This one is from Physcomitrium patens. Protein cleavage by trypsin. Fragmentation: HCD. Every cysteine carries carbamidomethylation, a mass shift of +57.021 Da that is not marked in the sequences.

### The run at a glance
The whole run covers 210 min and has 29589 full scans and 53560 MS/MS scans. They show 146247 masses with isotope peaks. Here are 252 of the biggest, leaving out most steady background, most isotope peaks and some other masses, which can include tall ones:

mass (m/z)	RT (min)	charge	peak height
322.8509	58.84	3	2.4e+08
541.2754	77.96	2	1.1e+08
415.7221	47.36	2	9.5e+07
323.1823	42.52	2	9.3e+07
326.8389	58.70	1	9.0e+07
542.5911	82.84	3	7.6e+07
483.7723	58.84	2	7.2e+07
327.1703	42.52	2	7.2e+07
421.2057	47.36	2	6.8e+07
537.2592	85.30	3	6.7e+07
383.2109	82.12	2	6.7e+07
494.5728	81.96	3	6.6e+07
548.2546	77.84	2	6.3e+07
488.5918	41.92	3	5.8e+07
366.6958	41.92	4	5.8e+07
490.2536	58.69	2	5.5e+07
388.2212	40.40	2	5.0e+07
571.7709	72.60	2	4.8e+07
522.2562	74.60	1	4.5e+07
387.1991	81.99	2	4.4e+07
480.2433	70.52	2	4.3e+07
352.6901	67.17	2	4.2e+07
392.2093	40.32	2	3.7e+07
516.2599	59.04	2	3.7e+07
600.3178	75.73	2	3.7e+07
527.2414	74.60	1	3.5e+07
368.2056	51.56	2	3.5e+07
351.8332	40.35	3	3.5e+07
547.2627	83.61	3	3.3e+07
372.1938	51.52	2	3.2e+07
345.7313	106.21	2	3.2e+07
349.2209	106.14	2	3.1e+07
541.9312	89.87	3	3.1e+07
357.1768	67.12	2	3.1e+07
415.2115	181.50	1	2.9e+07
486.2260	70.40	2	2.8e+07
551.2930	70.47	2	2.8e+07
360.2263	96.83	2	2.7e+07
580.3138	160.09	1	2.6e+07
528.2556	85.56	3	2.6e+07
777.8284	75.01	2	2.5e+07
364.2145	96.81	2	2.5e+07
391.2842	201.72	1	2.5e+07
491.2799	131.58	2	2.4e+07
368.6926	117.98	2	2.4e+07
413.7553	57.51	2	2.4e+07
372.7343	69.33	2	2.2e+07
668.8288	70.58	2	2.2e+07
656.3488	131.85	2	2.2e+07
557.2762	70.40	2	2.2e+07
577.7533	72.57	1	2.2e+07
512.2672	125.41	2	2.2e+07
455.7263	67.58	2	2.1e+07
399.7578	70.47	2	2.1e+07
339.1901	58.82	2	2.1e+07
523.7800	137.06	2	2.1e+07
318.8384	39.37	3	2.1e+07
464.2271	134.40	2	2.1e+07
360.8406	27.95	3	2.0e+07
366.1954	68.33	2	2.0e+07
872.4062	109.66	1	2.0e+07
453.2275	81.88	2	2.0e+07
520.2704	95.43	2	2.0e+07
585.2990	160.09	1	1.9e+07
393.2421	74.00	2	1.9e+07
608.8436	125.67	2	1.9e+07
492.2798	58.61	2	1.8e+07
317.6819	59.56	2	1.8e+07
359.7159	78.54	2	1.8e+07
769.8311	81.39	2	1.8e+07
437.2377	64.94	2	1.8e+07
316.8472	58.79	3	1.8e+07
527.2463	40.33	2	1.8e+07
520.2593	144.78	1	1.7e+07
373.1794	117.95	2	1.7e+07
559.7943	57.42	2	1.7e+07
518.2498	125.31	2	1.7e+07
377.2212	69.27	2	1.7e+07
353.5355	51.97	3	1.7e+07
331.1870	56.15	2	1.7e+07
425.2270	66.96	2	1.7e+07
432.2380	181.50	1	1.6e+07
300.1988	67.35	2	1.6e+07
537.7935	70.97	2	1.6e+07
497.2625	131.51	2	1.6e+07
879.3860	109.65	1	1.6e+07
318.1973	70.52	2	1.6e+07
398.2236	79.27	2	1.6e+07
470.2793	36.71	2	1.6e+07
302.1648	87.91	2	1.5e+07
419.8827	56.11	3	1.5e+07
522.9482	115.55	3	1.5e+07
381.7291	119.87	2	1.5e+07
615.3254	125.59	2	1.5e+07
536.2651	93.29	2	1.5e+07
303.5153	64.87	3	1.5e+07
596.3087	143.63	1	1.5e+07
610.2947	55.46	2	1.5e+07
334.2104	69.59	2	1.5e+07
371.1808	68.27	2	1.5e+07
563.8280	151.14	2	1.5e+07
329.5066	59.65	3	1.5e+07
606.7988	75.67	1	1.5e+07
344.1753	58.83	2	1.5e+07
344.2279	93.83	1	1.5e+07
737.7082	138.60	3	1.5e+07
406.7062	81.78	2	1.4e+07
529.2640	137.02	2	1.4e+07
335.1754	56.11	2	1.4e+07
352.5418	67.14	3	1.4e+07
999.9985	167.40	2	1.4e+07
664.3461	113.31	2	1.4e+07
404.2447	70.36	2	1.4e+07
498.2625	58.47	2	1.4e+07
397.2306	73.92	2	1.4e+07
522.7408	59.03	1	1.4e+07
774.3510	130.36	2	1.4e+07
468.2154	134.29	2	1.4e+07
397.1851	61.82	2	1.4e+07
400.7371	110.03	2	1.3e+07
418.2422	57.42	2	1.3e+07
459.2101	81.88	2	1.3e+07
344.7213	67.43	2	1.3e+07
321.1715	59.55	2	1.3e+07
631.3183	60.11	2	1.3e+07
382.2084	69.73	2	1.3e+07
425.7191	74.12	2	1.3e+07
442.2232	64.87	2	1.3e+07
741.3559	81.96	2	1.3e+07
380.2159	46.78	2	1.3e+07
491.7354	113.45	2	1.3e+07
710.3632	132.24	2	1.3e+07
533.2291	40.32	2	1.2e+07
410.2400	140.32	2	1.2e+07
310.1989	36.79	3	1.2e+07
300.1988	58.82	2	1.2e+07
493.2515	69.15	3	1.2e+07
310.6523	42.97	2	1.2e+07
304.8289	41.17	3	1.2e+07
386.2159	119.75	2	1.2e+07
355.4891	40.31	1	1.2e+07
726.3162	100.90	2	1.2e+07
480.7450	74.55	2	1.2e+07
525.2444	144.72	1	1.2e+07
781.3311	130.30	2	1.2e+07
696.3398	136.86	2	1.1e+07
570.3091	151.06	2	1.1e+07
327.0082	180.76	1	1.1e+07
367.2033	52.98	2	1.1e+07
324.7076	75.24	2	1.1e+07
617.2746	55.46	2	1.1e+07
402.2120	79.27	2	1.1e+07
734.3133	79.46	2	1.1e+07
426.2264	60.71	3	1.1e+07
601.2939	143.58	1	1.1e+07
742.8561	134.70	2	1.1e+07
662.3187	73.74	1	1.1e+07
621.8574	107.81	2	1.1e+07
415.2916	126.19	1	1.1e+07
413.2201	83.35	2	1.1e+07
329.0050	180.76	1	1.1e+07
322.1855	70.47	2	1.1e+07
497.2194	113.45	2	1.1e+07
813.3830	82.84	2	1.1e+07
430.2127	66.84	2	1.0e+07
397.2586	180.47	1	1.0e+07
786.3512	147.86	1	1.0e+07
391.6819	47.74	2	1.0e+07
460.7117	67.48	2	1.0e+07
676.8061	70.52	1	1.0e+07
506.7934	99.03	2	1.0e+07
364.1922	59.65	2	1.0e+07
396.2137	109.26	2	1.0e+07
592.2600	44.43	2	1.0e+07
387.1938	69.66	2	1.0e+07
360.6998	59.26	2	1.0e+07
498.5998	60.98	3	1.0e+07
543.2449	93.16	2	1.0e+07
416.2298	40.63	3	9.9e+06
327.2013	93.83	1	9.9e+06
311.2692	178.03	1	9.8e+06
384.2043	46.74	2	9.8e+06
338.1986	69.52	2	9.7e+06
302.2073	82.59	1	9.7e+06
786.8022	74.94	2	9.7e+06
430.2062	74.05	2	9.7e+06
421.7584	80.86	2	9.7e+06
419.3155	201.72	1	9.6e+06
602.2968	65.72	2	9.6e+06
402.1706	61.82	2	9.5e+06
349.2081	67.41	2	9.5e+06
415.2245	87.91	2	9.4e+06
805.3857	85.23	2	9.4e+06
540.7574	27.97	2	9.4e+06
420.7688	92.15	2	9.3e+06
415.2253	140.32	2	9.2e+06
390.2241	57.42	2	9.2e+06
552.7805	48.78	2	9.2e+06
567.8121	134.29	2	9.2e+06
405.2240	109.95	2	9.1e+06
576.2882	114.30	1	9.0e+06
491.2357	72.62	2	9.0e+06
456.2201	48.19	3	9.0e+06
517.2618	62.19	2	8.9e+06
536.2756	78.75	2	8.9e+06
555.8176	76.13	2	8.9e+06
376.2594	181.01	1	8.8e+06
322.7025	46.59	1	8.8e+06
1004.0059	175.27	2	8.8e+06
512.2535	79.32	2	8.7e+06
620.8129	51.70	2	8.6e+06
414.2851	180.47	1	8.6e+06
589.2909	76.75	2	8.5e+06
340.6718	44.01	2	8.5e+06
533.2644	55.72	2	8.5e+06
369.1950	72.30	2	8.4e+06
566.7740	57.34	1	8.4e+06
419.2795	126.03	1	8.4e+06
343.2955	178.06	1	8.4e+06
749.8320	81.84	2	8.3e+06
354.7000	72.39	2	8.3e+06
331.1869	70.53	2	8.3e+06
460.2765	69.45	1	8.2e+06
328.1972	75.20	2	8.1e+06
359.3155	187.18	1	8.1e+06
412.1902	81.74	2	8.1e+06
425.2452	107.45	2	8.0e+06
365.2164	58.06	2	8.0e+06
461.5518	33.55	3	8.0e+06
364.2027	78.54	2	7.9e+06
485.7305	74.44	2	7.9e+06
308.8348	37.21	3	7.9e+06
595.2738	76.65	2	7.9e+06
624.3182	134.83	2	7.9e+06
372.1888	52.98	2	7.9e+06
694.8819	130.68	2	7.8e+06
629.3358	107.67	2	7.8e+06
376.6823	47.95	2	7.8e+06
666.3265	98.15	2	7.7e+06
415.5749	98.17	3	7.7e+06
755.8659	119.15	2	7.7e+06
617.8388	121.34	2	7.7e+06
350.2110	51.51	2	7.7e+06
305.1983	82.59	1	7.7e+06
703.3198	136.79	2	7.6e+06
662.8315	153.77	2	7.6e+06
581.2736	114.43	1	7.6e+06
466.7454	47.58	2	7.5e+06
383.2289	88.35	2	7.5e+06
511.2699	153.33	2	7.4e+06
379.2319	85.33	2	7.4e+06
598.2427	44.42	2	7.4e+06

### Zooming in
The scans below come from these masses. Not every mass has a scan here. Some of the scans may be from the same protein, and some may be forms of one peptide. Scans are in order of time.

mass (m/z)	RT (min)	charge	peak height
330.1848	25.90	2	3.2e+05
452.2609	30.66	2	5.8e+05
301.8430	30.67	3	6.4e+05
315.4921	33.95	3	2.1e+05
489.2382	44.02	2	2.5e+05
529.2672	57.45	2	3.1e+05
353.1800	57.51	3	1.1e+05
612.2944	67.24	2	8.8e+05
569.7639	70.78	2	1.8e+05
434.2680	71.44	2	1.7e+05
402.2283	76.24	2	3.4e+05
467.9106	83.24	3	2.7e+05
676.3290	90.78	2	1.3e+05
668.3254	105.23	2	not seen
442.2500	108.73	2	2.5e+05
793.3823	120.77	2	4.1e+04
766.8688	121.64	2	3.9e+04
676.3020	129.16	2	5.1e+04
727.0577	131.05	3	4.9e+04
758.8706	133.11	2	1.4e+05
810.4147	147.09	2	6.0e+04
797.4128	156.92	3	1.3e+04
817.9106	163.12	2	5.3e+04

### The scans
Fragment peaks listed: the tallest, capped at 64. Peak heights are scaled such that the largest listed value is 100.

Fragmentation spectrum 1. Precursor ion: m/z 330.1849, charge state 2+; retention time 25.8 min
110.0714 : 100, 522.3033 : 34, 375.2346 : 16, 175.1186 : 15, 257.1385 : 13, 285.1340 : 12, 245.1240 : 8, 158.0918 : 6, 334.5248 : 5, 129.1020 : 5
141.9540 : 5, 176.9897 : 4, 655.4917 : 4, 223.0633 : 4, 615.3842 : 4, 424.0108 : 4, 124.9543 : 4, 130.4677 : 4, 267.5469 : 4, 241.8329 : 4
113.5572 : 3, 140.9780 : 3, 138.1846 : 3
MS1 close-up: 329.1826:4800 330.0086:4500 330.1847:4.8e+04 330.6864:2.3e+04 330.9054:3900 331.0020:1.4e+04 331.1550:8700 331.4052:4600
Candidates: no confident match

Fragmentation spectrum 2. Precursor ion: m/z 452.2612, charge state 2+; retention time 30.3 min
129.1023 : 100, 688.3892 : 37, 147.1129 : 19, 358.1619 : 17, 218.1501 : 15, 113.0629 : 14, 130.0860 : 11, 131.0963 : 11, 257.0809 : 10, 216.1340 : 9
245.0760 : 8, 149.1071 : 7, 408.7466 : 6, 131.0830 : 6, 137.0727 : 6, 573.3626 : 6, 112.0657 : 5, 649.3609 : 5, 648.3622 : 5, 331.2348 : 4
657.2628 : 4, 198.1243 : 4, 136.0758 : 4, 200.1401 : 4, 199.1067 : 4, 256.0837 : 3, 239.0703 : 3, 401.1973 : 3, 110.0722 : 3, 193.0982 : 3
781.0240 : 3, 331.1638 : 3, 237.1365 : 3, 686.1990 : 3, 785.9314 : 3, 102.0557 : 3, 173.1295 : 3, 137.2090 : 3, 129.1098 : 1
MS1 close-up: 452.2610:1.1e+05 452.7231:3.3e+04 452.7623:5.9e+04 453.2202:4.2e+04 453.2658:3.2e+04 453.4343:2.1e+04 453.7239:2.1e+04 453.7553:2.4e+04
Candidates: {"SKDELIAK": "99%"}
Fragment annotation: {"102.0557": "Imm-E", "129.1023": "y1-H2O", "130.0860": "y1-NH3", "147.1129": "y1", "198.1243": "b2-H2O", "199.1067": "b2-NH3", "200.1401": "y2-H2O", "216.1340": "b2", "218.1501": "y2", "331.1638": "b3", "331.2348": "y3", "358.1619": "int. DEL", "408.7466": "y7²⁺", "573.3626": "y5", "688.3892": "y6"}

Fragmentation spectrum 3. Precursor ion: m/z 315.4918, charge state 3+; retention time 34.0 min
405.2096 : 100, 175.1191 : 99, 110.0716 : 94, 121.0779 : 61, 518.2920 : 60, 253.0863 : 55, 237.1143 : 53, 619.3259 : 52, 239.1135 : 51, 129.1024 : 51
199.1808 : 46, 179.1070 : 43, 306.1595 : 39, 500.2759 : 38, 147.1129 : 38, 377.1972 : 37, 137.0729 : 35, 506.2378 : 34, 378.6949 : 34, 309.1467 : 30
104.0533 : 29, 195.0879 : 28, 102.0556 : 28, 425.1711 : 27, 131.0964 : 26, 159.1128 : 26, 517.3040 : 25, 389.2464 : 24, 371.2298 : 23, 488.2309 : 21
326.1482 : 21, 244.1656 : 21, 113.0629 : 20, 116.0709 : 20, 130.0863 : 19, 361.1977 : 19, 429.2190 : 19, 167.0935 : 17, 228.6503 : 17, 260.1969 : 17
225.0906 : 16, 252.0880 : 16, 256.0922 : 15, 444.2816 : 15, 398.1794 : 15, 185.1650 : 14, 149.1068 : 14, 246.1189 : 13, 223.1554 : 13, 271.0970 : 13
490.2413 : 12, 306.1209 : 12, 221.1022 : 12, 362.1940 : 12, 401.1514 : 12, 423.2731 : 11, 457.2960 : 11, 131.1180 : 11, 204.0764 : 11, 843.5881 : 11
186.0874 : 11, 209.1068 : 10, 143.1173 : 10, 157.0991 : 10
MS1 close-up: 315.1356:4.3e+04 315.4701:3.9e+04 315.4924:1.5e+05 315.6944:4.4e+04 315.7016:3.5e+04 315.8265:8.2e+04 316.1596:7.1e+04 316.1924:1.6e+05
Candidates: {"STHLEAMR": "99%"}
Fragment annotation: {"102.0556": "Imm-E", "104.0533": "Imm-M", "110.0716": "Imm-H", "175.1191": "y1", "306.1595": "y2", "326.1482": "b3", "377.1972": "y3", "378.6949": "y6²⁺", "429.2190": "y7²⁺", "488.2309": "y4-H2O", "506.2378": "y4", "619.3259": "y5"}

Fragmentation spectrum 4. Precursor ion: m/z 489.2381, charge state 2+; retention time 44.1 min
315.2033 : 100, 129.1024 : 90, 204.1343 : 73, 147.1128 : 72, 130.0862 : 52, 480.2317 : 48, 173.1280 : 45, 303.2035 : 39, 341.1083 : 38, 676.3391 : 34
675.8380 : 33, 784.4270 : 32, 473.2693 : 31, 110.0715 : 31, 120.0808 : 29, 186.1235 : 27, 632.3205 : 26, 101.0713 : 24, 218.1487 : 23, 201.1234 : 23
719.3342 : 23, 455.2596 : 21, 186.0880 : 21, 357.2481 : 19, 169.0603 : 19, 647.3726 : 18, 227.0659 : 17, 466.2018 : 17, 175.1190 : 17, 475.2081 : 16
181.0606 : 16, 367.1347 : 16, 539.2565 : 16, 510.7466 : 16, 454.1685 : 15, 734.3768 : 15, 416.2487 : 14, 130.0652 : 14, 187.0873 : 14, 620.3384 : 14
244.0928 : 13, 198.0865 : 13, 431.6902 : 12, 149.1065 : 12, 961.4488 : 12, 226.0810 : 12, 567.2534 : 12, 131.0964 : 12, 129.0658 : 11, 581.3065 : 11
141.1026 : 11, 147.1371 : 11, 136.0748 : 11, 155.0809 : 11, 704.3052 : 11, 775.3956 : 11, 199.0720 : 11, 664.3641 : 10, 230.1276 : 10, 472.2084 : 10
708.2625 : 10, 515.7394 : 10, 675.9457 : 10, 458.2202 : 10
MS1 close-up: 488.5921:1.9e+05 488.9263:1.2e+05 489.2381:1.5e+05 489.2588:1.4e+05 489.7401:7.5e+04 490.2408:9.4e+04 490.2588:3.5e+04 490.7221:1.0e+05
Candidates: {"QDNFGTPAK": "99%"}
Fragment annotation: {"101.0713": "a1", "120.0808": "Imm-F", "129.1024": "y1-H2O", "130.0862": "y1-NH3", "147.1128": "y1", "201.1234": "y2-NH3", "218.1487": "y2", "226.0810": "b2-H2O", "227.0659": "b2-NH3", "244.0928": "b2", "315.2033": "y3", "341.1083": "b3-NH3", "416.2487": "y4", "455.2596": "y5-H2O", "473.2693": "y5", "480.2317": "parent-H2O²⁺", "620.3384": "y6", "734.3768": "y7"}

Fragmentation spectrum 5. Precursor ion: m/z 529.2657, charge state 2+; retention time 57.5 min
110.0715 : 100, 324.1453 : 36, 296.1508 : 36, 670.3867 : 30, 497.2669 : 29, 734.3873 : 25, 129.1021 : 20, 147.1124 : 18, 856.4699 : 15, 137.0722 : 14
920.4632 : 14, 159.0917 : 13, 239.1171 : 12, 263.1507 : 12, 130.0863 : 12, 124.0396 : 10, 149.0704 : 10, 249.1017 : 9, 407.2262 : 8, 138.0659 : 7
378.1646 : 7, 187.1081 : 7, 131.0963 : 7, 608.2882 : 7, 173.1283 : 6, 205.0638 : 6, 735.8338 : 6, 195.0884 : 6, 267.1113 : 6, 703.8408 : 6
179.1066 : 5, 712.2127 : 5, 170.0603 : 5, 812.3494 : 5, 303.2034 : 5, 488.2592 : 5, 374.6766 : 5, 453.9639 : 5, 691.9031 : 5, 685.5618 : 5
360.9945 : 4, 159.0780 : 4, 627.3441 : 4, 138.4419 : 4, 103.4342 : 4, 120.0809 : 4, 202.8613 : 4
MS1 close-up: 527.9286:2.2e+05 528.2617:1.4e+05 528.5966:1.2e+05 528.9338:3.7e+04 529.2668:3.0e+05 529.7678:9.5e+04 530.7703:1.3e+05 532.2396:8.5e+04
Candidates: {"HWGGGIM[Oxidation]GVK": "99%"}
Fragment annotation: {"110.0715": "Imm-H", "129.1021": "y1-H2O", "130.0863": "y1-NH3", "147.1124": "y1", "159.0917": "Imm-W", "205.0638": "int. M[Oxidation]G", "296.1508": "a2", "303.2034": "y3", "324.1453": "b2", "378.1646": "b7²⁺", "497.2669": "parent-CH4SO²⁺", "608.2882": "b6", "670.3867": "y8-CH4SO", "734.3873": "y8", "812.3494": "b8", "856.4699": "y9-CH4SO", "920.4632": "y9"}

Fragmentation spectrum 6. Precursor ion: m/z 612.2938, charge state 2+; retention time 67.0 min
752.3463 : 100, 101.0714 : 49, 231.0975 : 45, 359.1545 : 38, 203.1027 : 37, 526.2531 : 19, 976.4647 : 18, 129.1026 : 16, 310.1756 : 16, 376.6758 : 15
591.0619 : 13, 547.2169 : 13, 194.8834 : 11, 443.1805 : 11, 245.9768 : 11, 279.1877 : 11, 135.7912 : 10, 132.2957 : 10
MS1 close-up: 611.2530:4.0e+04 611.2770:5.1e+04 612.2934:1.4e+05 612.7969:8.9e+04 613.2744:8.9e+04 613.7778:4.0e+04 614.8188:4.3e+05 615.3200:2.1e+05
Candidates: {"TEQIPESEYK": "99%"}
Fragment annotation: {"101.0714": "Imm-Q", "129.1026": "y1-H2O", "203.1027": "a2", "231.0975": "b2", "310.1756": "y2", "359.1545": "b3", "376.6758": "y6²⁺", "526.2531": "y4", "752.3463": "y6", "976.4647": "y8-NH3"}

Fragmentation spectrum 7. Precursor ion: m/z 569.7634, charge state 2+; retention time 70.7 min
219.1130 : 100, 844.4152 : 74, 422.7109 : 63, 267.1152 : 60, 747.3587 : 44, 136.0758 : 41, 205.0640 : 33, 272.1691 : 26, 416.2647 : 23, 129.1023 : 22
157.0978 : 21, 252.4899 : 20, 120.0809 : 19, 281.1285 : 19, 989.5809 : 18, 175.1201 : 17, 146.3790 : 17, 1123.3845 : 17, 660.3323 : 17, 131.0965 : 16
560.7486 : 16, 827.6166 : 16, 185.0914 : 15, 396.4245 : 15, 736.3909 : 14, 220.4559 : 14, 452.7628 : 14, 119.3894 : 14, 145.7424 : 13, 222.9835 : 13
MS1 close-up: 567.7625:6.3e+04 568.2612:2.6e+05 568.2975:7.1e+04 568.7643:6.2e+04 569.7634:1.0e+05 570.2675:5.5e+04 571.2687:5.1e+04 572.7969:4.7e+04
Candidates: {"YMPSEDAAVR": "99%"}
Fragment annotation: {"136.0758": "Imm-Y", "157.0978": "int. PS-CO", "175.1201": "y1", "185.0914": "int. PS", "267.1152": "a2", "416.2647": "y4", "422.7109": "y8²⁺", "560.7486": "parent-H2O²⁺", "660.3323": "y6", "747.3587": "y7", "844.4152": "y8"}

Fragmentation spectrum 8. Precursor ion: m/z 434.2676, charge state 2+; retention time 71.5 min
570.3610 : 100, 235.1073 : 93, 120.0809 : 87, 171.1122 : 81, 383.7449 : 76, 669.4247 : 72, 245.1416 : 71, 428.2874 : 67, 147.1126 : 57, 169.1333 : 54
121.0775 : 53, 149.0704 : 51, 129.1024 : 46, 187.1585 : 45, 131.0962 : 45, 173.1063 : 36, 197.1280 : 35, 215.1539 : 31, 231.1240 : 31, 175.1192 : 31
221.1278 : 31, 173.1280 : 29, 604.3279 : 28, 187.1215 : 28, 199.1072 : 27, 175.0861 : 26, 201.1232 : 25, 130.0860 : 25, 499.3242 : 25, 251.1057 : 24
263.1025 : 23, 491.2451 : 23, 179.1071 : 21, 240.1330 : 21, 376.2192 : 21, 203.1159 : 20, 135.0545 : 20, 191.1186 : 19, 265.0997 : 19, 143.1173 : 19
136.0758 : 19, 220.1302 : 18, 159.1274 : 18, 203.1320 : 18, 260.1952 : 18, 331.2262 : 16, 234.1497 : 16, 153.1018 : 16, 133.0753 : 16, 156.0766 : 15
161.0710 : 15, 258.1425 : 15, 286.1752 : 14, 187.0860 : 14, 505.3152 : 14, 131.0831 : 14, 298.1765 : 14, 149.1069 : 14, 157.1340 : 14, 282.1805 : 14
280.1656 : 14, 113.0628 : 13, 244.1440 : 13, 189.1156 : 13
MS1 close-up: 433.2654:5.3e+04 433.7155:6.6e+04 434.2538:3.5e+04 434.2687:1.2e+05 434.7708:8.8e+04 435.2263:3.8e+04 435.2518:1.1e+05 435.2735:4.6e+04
Candidates: {"TPVAAPALK": "98%"}
Fragment annotation: {"129.1024": "y1-H2O", "130.0860": "y1-NH3", "147.1126": "y1", "171.1122": "a2", "199.1072": "b2", "240.1330": "int. AAP", "260.1952": "y2", "280.1656": "b3-H2O", "282.1805": "int. PAL", "298.1765": "b3", "383.7449": "y8²⁺", "428.2874": "y4", "499.3242": "y5", "570.3610": "y6", "669.4247": "y7"}

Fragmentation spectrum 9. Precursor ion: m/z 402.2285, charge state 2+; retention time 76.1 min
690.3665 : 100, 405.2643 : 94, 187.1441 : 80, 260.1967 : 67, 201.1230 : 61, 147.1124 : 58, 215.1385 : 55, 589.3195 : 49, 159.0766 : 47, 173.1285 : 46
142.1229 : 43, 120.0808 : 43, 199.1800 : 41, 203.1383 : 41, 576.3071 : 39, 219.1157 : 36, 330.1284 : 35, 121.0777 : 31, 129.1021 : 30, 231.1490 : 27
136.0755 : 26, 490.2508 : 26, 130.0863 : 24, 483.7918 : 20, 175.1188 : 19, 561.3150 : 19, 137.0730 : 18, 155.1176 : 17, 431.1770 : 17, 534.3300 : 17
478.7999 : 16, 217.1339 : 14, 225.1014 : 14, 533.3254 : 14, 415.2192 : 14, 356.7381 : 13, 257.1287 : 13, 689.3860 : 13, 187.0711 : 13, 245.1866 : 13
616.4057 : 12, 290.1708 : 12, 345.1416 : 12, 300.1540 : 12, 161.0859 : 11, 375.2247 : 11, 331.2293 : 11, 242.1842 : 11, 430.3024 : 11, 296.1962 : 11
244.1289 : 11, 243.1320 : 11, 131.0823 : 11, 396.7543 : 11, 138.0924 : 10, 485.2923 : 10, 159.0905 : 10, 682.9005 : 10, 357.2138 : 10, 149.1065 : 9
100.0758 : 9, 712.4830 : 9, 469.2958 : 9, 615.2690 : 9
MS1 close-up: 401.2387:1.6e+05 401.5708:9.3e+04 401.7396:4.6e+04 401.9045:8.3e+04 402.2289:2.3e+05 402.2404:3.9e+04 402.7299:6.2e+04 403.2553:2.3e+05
Candidates: {"ITVDDIK": "50%", "LTVDDLK": "50%"}
The I/L forms fit the peaks equally well.
Fragment annotation, taking the likeliest candidate: {"129.1021": "y1-H2O", "130.0863": "y1-NH3", "147.1124": "y1", "187.1441": "a2", "215.1385": "b2", "242.1842": "y2-H2O", "260.1967": "y2", "296.1962": "b3-H2O", "330.1284": "int. VDD", "357.2138": "y3-H2O", "375.2247": "y3", "431.1770": "int. TVDD", "490.2508": "y4", "589.3195": "y5", "690.3665": "y6"}

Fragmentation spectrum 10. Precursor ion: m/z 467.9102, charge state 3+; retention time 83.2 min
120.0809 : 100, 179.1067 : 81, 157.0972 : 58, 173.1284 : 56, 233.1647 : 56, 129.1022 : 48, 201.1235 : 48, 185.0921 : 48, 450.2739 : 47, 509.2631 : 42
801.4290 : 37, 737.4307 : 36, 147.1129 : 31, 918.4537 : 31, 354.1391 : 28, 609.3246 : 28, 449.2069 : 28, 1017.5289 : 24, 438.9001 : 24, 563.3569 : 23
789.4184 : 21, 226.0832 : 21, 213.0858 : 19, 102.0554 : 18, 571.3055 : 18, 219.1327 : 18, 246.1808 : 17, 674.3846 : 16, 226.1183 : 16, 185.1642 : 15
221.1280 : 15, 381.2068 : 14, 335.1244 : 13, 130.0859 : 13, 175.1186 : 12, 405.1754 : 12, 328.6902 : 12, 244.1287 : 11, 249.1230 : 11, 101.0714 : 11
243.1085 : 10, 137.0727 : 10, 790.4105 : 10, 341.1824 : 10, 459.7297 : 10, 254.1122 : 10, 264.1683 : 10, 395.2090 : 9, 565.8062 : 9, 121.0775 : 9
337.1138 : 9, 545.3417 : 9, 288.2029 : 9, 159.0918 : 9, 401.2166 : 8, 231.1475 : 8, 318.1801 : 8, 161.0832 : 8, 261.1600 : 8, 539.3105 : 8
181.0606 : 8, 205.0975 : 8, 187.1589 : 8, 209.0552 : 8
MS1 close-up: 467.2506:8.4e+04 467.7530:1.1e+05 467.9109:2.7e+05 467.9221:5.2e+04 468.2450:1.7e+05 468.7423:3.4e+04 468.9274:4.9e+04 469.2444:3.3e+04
Candidates: {"SPSIVEDEEKLR": "90%"}
Fragment annotation: {"102.0554": "Imm-E", "157.0972": "a2", "175.1186": "y1", "185.0921": "b2", "244.1287": "a3", "254.1122": "b3-H2O", "264.1683": "y4-H2O²⁺", "288.2029": "y2", "328.6902": "y5-H2O²⁺", "395.2090": "y6²⁺", "438.9001": "y11³⁺", "459.7297": "y7²⁺", "509.2631": "y8²⁺", "545.3417": "y4", "565.8062": "y9²⁺", "609.3246": "y10²⁺", "674.3846": "y5", "789.4184": "y6", "918.4537": "y7", "1017.5289": "y8"}

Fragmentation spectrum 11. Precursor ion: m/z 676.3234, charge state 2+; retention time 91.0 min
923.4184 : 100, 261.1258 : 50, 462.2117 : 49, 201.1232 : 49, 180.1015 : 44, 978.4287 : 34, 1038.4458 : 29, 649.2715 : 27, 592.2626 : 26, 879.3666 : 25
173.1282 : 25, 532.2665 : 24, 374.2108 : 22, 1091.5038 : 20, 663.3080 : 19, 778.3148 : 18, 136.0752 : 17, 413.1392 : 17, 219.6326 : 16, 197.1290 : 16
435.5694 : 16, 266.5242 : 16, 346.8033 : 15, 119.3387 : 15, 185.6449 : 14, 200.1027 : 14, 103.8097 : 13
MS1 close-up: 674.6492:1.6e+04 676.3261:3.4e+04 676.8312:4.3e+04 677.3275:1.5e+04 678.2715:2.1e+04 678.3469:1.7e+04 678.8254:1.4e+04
Candidates: {"LM[Oxidation]LVTEGAEGCR": "90%"}
Fragment annotation: {"197.1290": "b2-CH4SO", "261.1258": "b2", "374.2108": "b3", "649.2715": "y6", "778.3148": "y7", "879.3666": "y8", "978.4287": "y9", "1091.5038": "y10"}

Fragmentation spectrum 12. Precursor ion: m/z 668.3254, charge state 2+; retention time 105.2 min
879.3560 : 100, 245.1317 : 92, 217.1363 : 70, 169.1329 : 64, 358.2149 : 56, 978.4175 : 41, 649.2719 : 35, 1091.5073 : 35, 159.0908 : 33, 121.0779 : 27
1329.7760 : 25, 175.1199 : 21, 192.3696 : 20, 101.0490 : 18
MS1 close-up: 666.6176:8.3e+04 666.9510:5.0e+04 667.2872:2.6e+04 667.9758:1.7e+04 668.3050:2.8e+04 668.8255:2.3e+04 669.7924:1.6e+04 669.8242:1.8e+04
Compared with scan 11, this peptide measures about 16.00 Da lighter. The peaks in common include that scan's y6, y8, y9 and y10. Shifted by that mass: that scan's b2 to 245.1317, b3 to 358.2149.
Candidates: {"LMLVTEGAEGCR": "90%"}
Fragment annotation: {"175.1199": "y1", "217.1363": "a2", "245.1317": "b2", "358.2149": "b3", "649.2719": "y6", "879.3560": "y8", "978.4175": "y9", "1091.5073": "y10"}

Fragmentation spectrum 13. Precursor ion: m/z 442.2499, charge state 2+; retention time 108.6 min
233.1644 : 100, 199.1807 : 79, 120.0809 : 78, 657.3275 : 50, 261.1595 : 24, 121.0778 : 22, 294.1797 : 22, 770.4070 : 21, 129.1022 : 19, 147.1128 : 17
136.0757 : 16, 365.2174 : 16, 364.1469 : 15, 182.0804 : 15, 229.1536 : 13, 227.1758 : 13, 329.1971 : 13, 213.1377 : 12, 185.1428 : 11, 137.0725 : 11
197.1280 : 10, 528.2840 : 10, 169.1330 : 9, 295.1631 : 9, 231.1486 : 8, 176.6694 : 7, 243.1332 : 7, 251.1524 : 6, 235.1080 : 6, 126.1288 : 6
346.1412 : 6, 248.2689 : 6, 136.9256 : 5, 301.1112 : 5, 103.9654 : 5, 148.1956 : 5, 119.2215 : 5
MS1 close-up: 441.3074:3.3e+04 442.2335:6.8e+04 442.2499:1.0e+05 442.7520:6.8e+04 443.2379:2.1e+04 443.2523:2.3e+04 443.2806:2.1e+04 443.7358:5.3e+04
Candidates: {"LIEYAFK": "99%"}
Fragment annotation: {"120.0809": "Imm-F", "129.1022": "y1-H2O", "136.0757": "Imm-Y", "147.1128": "y1", "199.1807": "a2", "227.1758": "b2", "235.1080": "int. YA", "243.1332": "int. IE", "294.1797": "y2", "365.2174": "y3", "528.2840": "y4", "657.3275": "y5", "770.4070": "y6"}

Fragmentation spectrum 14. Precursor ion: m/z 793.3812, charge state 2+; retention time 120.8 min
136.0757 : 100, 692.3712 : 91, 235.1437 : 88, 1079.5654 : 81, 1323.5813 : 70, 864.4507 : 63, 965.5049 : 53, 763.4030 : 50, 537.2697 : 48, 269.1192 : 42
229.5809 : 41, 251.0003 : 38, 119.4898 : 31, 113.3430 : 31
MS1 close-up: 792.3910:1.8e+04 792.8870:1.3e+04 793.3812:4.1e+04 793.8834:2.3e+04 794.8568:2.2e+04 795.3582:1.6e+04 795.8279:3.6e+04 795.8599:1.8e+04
Candidates: {"VYDENTTAGAEIFR": "90%"}
Fragment annotation: {"136.0757": "Imm-Y", "235.1437": "a2", "692.3712": "y6", "763.4030": "y7", "864.4507": "y8", "965.5049": "y9", "1079.5654": "y10"}

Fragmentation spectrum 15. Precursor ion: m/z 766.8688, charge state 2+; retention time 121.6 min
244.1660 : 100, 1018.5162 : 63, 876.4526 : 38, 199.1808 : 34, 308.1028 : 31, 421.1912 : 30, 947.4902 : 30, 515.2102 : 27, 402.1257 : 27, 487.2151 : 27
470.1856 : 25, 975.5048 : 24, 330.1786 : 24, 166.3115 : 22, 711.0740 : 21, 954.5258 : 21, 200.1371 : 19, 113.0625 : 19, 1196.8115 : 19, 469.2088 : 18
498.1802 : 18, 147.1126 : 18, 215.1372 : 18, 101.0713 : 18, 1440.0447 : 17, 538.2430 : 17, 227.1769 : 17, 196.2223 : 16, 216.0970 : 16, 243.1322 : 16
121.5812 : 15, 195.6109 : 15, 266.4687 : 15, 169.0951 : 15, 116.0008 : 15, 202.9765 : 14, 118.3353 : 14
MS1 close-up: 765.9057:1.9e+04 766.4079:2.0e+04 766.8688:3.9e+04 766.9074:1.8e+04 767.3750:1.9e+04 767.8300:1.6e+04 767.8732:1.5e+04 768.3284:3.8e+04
Candidates: {"DGDNIAAGESIM[Oxidation]VPK": "90%"}
Fragment annotation: {"147.1126": "y1", "244.1660": "y2", "402.1257": "b4", "487.2151": "a5", "498.1802": "b5-NH3", "515.2102": "b5", "876.4526": "y8", "947.4902": "y9", "954.5258": "y10-CH4SO", "1018.5162": "y10"}

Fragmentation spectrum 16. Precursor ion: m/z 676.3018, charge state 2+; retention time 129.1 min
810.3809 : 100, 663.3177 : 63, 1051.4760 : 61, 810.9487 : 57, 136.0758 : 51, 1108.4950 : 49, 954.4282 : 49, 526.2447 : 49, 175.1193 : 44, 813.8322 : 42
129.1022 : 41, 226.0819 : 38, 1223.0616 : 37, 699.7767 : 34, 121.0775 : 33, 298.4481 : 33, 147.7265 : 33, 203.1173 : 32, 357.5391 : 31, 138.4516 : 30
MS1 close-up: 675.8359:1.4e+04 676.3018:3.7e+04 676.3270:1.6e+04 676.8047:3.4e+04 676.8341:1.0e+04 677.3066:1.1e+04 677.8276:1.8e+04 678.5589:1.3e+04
Candidates: {"ENGPGSFDELMR": "99%"}
Fragment annotation: {"175.1193": "y1", "226.0819": "b2-H2O", "526.2447": "y9²⁺", "663.3177": "y5", "810.3809": "y6", "954.4282": "y8", "1051.4760": "y9", "1108.4950": "y10"}

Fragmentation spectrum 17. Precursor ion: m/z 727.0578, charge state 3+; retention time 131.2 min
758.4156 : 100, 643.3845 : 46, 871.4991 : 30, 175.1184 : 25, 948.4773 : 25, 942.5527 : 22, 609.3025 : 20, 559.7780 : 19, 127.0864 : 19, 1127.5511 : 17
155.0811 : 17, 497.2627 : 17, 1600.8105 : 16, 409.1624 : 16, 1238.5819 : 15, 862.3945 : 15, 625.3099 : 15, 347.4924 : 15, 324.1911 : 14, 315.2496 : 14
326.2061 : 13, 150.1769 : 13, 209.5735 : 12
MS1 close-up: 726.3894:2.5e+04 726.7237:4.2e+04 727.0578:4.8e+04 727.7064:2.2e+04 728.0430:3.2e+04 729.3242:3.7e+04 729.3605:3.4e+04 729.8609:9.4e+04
Candidates: {"VM[Oxidation]IHQPLGGAGGTAIDGALQVR with an M+2 precursor": "90%"}
Fragment annotation: {"175.1184": "y1", "497.2627": "b4", "609.3025": "b13-H2O²⁺", "625.3099": "b5", "643.3845": "y6", "758.4156": "y7", "871.4991": "y8", "942.5527": "y9"}

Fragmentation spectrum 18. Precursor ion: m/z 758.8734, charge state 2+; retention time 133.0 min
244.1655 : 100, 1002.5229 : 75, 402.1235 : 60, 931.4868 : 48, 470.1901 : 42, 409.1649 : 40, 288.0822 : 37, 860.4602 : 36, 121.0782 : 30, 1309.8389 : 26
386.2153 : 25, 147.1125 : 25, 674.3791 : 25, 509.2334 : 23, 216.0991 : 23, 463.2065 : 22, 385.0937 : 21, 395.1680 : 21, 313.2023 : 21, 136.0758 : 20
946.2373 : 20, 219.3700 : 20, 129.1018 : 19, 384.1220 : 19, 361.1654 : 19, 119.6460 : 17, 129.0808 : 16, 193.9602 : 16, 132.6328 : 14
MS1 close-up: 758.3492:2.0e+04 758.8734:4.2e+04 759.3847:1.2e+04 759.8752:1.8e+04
Against scan 15, the neutral mass is about 15.99 Da lighter. Shared peaks include scan 15's b4, y1 and y2. Shifted by that mass: that scan's y8 to 860.4602, y9 to 931.4868, y10 to 1002.5229.
Candidates: {"DGDNIAAGESIMVPK": "99%"}
Fragment annotation: {"129.1018": "y1-H2O", "147.1125": "y1", "244.1655": "y2", "288.0822": "b3", "385.0937": "b4-NH3", "402.1235": "b4", "674.3791": "y6", "860.4602": "y8", "931.4868": "y9", "1002.5229": "y10"}

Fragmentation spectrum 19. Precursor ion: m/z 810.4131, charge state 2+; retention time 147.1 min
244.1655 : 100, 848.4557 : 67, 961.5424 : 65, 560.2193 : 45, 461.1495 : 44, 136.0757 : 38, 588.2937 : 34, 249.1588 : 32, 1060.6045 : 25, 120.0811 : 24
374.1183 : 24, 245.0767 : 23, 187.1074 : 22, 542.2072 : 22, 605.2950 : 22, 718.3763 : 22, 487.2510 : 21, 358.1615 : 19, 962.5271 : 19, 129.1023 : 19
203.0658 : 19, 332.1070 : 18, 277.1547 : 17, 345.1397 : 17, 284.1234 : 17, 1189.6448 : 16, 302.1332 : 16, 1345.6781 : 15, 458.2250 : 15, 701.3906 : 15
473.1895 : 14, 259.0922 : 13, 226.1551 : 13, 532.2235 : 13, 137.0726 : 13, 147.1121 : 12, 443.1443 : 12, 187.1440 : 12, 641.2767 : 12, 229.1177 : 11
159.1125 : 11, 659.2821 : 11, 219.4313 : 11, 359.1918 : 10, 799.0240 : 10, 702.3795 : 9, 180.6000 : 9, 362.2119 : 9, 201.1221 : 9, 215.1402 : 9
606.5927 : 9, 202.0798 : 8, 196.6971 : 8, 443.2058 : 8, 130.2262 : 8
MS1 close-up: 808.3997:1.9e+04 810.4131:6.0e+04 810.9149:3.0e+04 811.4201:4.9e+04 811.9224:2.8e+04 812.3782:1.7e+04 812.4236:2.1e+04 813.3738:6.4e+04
Candidates: {"VSDEEVIFLTGADPK": "99%"}
Fragment annotation: {"120.0811": "Imm-F", "129.1023": "y1-H2O", "147.1121": "y1", "159.1125": "a2", "187.1074": "b2", "187.1440": "int. LT-CO", "201.1221": "int. EV-CO", "203.0658": "int. SD", "215.1402": "int. LT", "226.1551": "y2-H2O", "229.1177": "int. EV", "244.1655": "y2", "245.0767": "int. DE", "259.0922": "int. EE", "284.1234": "b3-H2O", "302.1332": "b3", "332.1070": "int. SDE", "345.1397": "int. TGAD", "358.1615": "int. EEV", "359.1918": "y3", "374.1183": "int. DEE", "461.1495": "int. SDEE", "473.1895": "int. DEEV", "487.2510": "y5", "532.2235": "a5", "542.2072": "b5-H2O", "560.2193": "b5", "588.2937": "y6", "641.2767": "b6-H2O", "659.2821": "b6", "701.3906": "y7", "848.4557": "y8", "961.5424": "y9", "1060.6045": "y10", "1189.6448": "y11"}

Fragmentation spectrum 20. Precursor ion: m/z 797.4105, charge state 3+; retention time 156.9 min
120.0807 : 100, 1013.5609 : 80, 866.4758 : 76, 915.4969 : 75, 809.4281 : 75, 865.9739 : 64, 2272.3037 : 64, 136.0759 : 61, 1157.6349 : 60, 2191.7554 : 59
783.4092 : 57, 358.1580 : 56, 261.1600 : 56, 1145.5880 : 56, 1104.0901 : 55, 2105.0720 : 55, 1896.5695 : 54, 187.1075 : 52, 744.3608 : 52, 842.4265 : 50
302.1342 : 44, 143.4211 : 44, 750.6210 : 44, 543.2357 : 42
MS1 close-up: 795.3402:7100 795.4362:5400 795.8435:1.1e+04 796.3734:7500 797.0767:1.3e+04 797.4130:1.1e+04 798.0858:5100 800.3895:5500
Candidates: {"VSDEEVIFLTGADPKDDALNLK with an M+1 precursor": "90%"}
Fragment annotation: {"120.0807": "Imm-F", "187.1075": "b2", "302.1342": "b3", "358.1580": "int. EEV", "809.4281": "y15²⁺", "865.9739": "y16²⁺", "866.4758": "y16²⁺+i", "915.4969": "y17²⁺", "1013.5609": "y9"}

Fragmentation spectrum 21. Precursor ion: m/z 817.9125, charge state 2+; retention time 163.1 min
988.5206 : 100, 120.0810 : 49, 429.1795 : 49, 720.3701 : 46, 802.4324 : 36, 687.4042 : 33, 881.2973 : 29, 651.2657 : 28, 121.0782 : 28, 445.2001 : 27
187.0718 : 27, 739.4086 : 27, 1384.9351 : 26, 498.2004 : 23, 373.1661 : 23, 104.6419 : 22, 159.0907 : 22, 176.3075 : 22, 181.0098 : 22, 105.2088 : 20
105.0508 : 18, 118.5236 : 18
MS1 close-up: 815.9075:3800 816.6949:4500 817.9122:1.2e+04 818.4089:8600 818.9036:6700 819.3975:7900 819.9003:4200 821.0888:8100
Candidates: {"EGIM[Oxidation]SIWDQADIIK": "90%"}
Fragment annotation: {"159.0907": "Imm-W", "187.0718": "b2", "429.1795": "b4-H2O", "687.4042": "y6", "802.4324": "y7", "988.5206": "y8"}

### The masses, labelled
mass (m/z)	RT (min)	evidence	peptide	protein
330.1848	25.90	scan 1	unlabelled	-
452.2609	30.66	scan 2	SKDELIAK	LysM domain-containing protein (A0A7I4ARF2)
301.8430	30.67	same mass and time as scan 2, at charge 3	SKDELIAK	LysM domain-containing protein (A0A7I4ARF2)
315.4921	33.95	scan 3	STHLEAMR	fructokinase (A0A7I4CW46)
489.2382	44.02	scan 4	QDNFGTPAK	peptidylprolyl isomerase (A0A2K1J2P2)
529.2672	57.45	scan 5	HWGGGIM[Oxidation]GVK	60S ribosomal protein L7a (A9RZI8)
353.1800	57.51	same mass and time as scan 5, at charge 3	HWGGGIM[Oxidation]GVK	60S ribosomal protein L7a (A9RZI8)
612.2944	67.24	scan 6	TEQIPESEYK	peptidylprolyl isomerase (A0A2K1J2P2)
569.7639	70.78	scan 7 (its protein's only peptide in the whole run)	YMPSEDAAVR	ATP-dependent Clp protease proteolytic subunit (A0A2K1JHL7) (rests on one peptide)
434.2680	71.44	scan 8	TPVAAPALK	a variant or close relative of 60S ribosomal protein L7a (A9RZI8)
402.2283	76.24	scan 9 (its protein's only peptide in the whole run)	ITVDDIK (I or L uncertain)	Uncharacterized protein (A9U200) (rests on one peptide)
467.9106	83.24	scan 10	SPSIVEDEEKLR	a variant or close relative of fructokinase (A0A7I4CW46)
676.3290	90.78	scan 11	LM[Oxidation]LVTEGAEGCR	a variant or close relative of fructokinase (A0A7I4CW46)
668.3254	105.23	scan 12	LMLVTEGAEGCR	a variant or close relative of fructokinase (A0A7I4CW46)
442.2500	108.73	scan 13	LIEYAFK	accD
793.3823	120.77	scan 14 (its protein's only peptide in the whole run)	VYDENTTAGAEIFR	Methyltransferase type 11 domain-containing protein (A0A2K1JXE7) (rests on one peptide)
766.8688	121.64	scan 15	DGDNIAAGESIM[Oxidation]VPK	LysM domain-containing protein (A0A7I4ARF2)
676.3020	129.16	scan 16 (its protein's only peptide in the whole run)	ENGPGSFDELMR	HVA22-like protein (A9TSJ6) (rests on one peptide)
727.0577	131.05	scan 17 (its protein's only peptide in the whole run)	VM[Oxidation]IHQPLGGAGGTAIDGALQVR with an M+2 precursor	ATP-dependent Clp protease proteolytic subunit (A0A2K1JHL7) (rests on one peptide)
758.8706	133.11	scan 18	DGDNIAAGESIMVPK	LysM domain-containing protein (A0A7I4ARF2)
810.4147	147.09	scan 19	VSDEEVIFLTGADPK	fructokinase (A0A7I4CW46)
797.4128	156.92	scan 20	VSDEEVIFLTGADPKDDALNLK with an M+1 precursor	fructokinase (A0A7I4CW46)
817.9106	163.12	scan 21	EGIM[Oxidation]SIWDQADIIK	fructokinase (A0A7I4CW46)

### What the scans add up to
- Scans 2, 15 and 18: 2 peptides of LysM domain-containing protein (A0A7I4ARF2). These scans cover residues 88-95 and 204-218 of its 218 residues.
- Scans 3, 10, 11, 12, 19, 20 and 21: 6 peptides of fructokinase (LOC112278449, A0A7I4CW46) or of its close relatives.
- Scans 4 and 6: 2 peptides of peptidylprolyl isomerase (LOC112294469, A0A2K1J2P2). These scans cover residues 93-102 and 219-227 of its 231 residues.
- Scans 5 and 8: 2 peptides of 60S ribosomal protein L7a (LOC112290213, A9RZI8) or of its close relatives.
- Scans 7 and 17: 2 peptides of ATP-dependent Clp protease proteolytic subunit (LOC112291445, A0A2K1JHL7). These scans cover residues 187-208 and 293-302 of its 314 residues.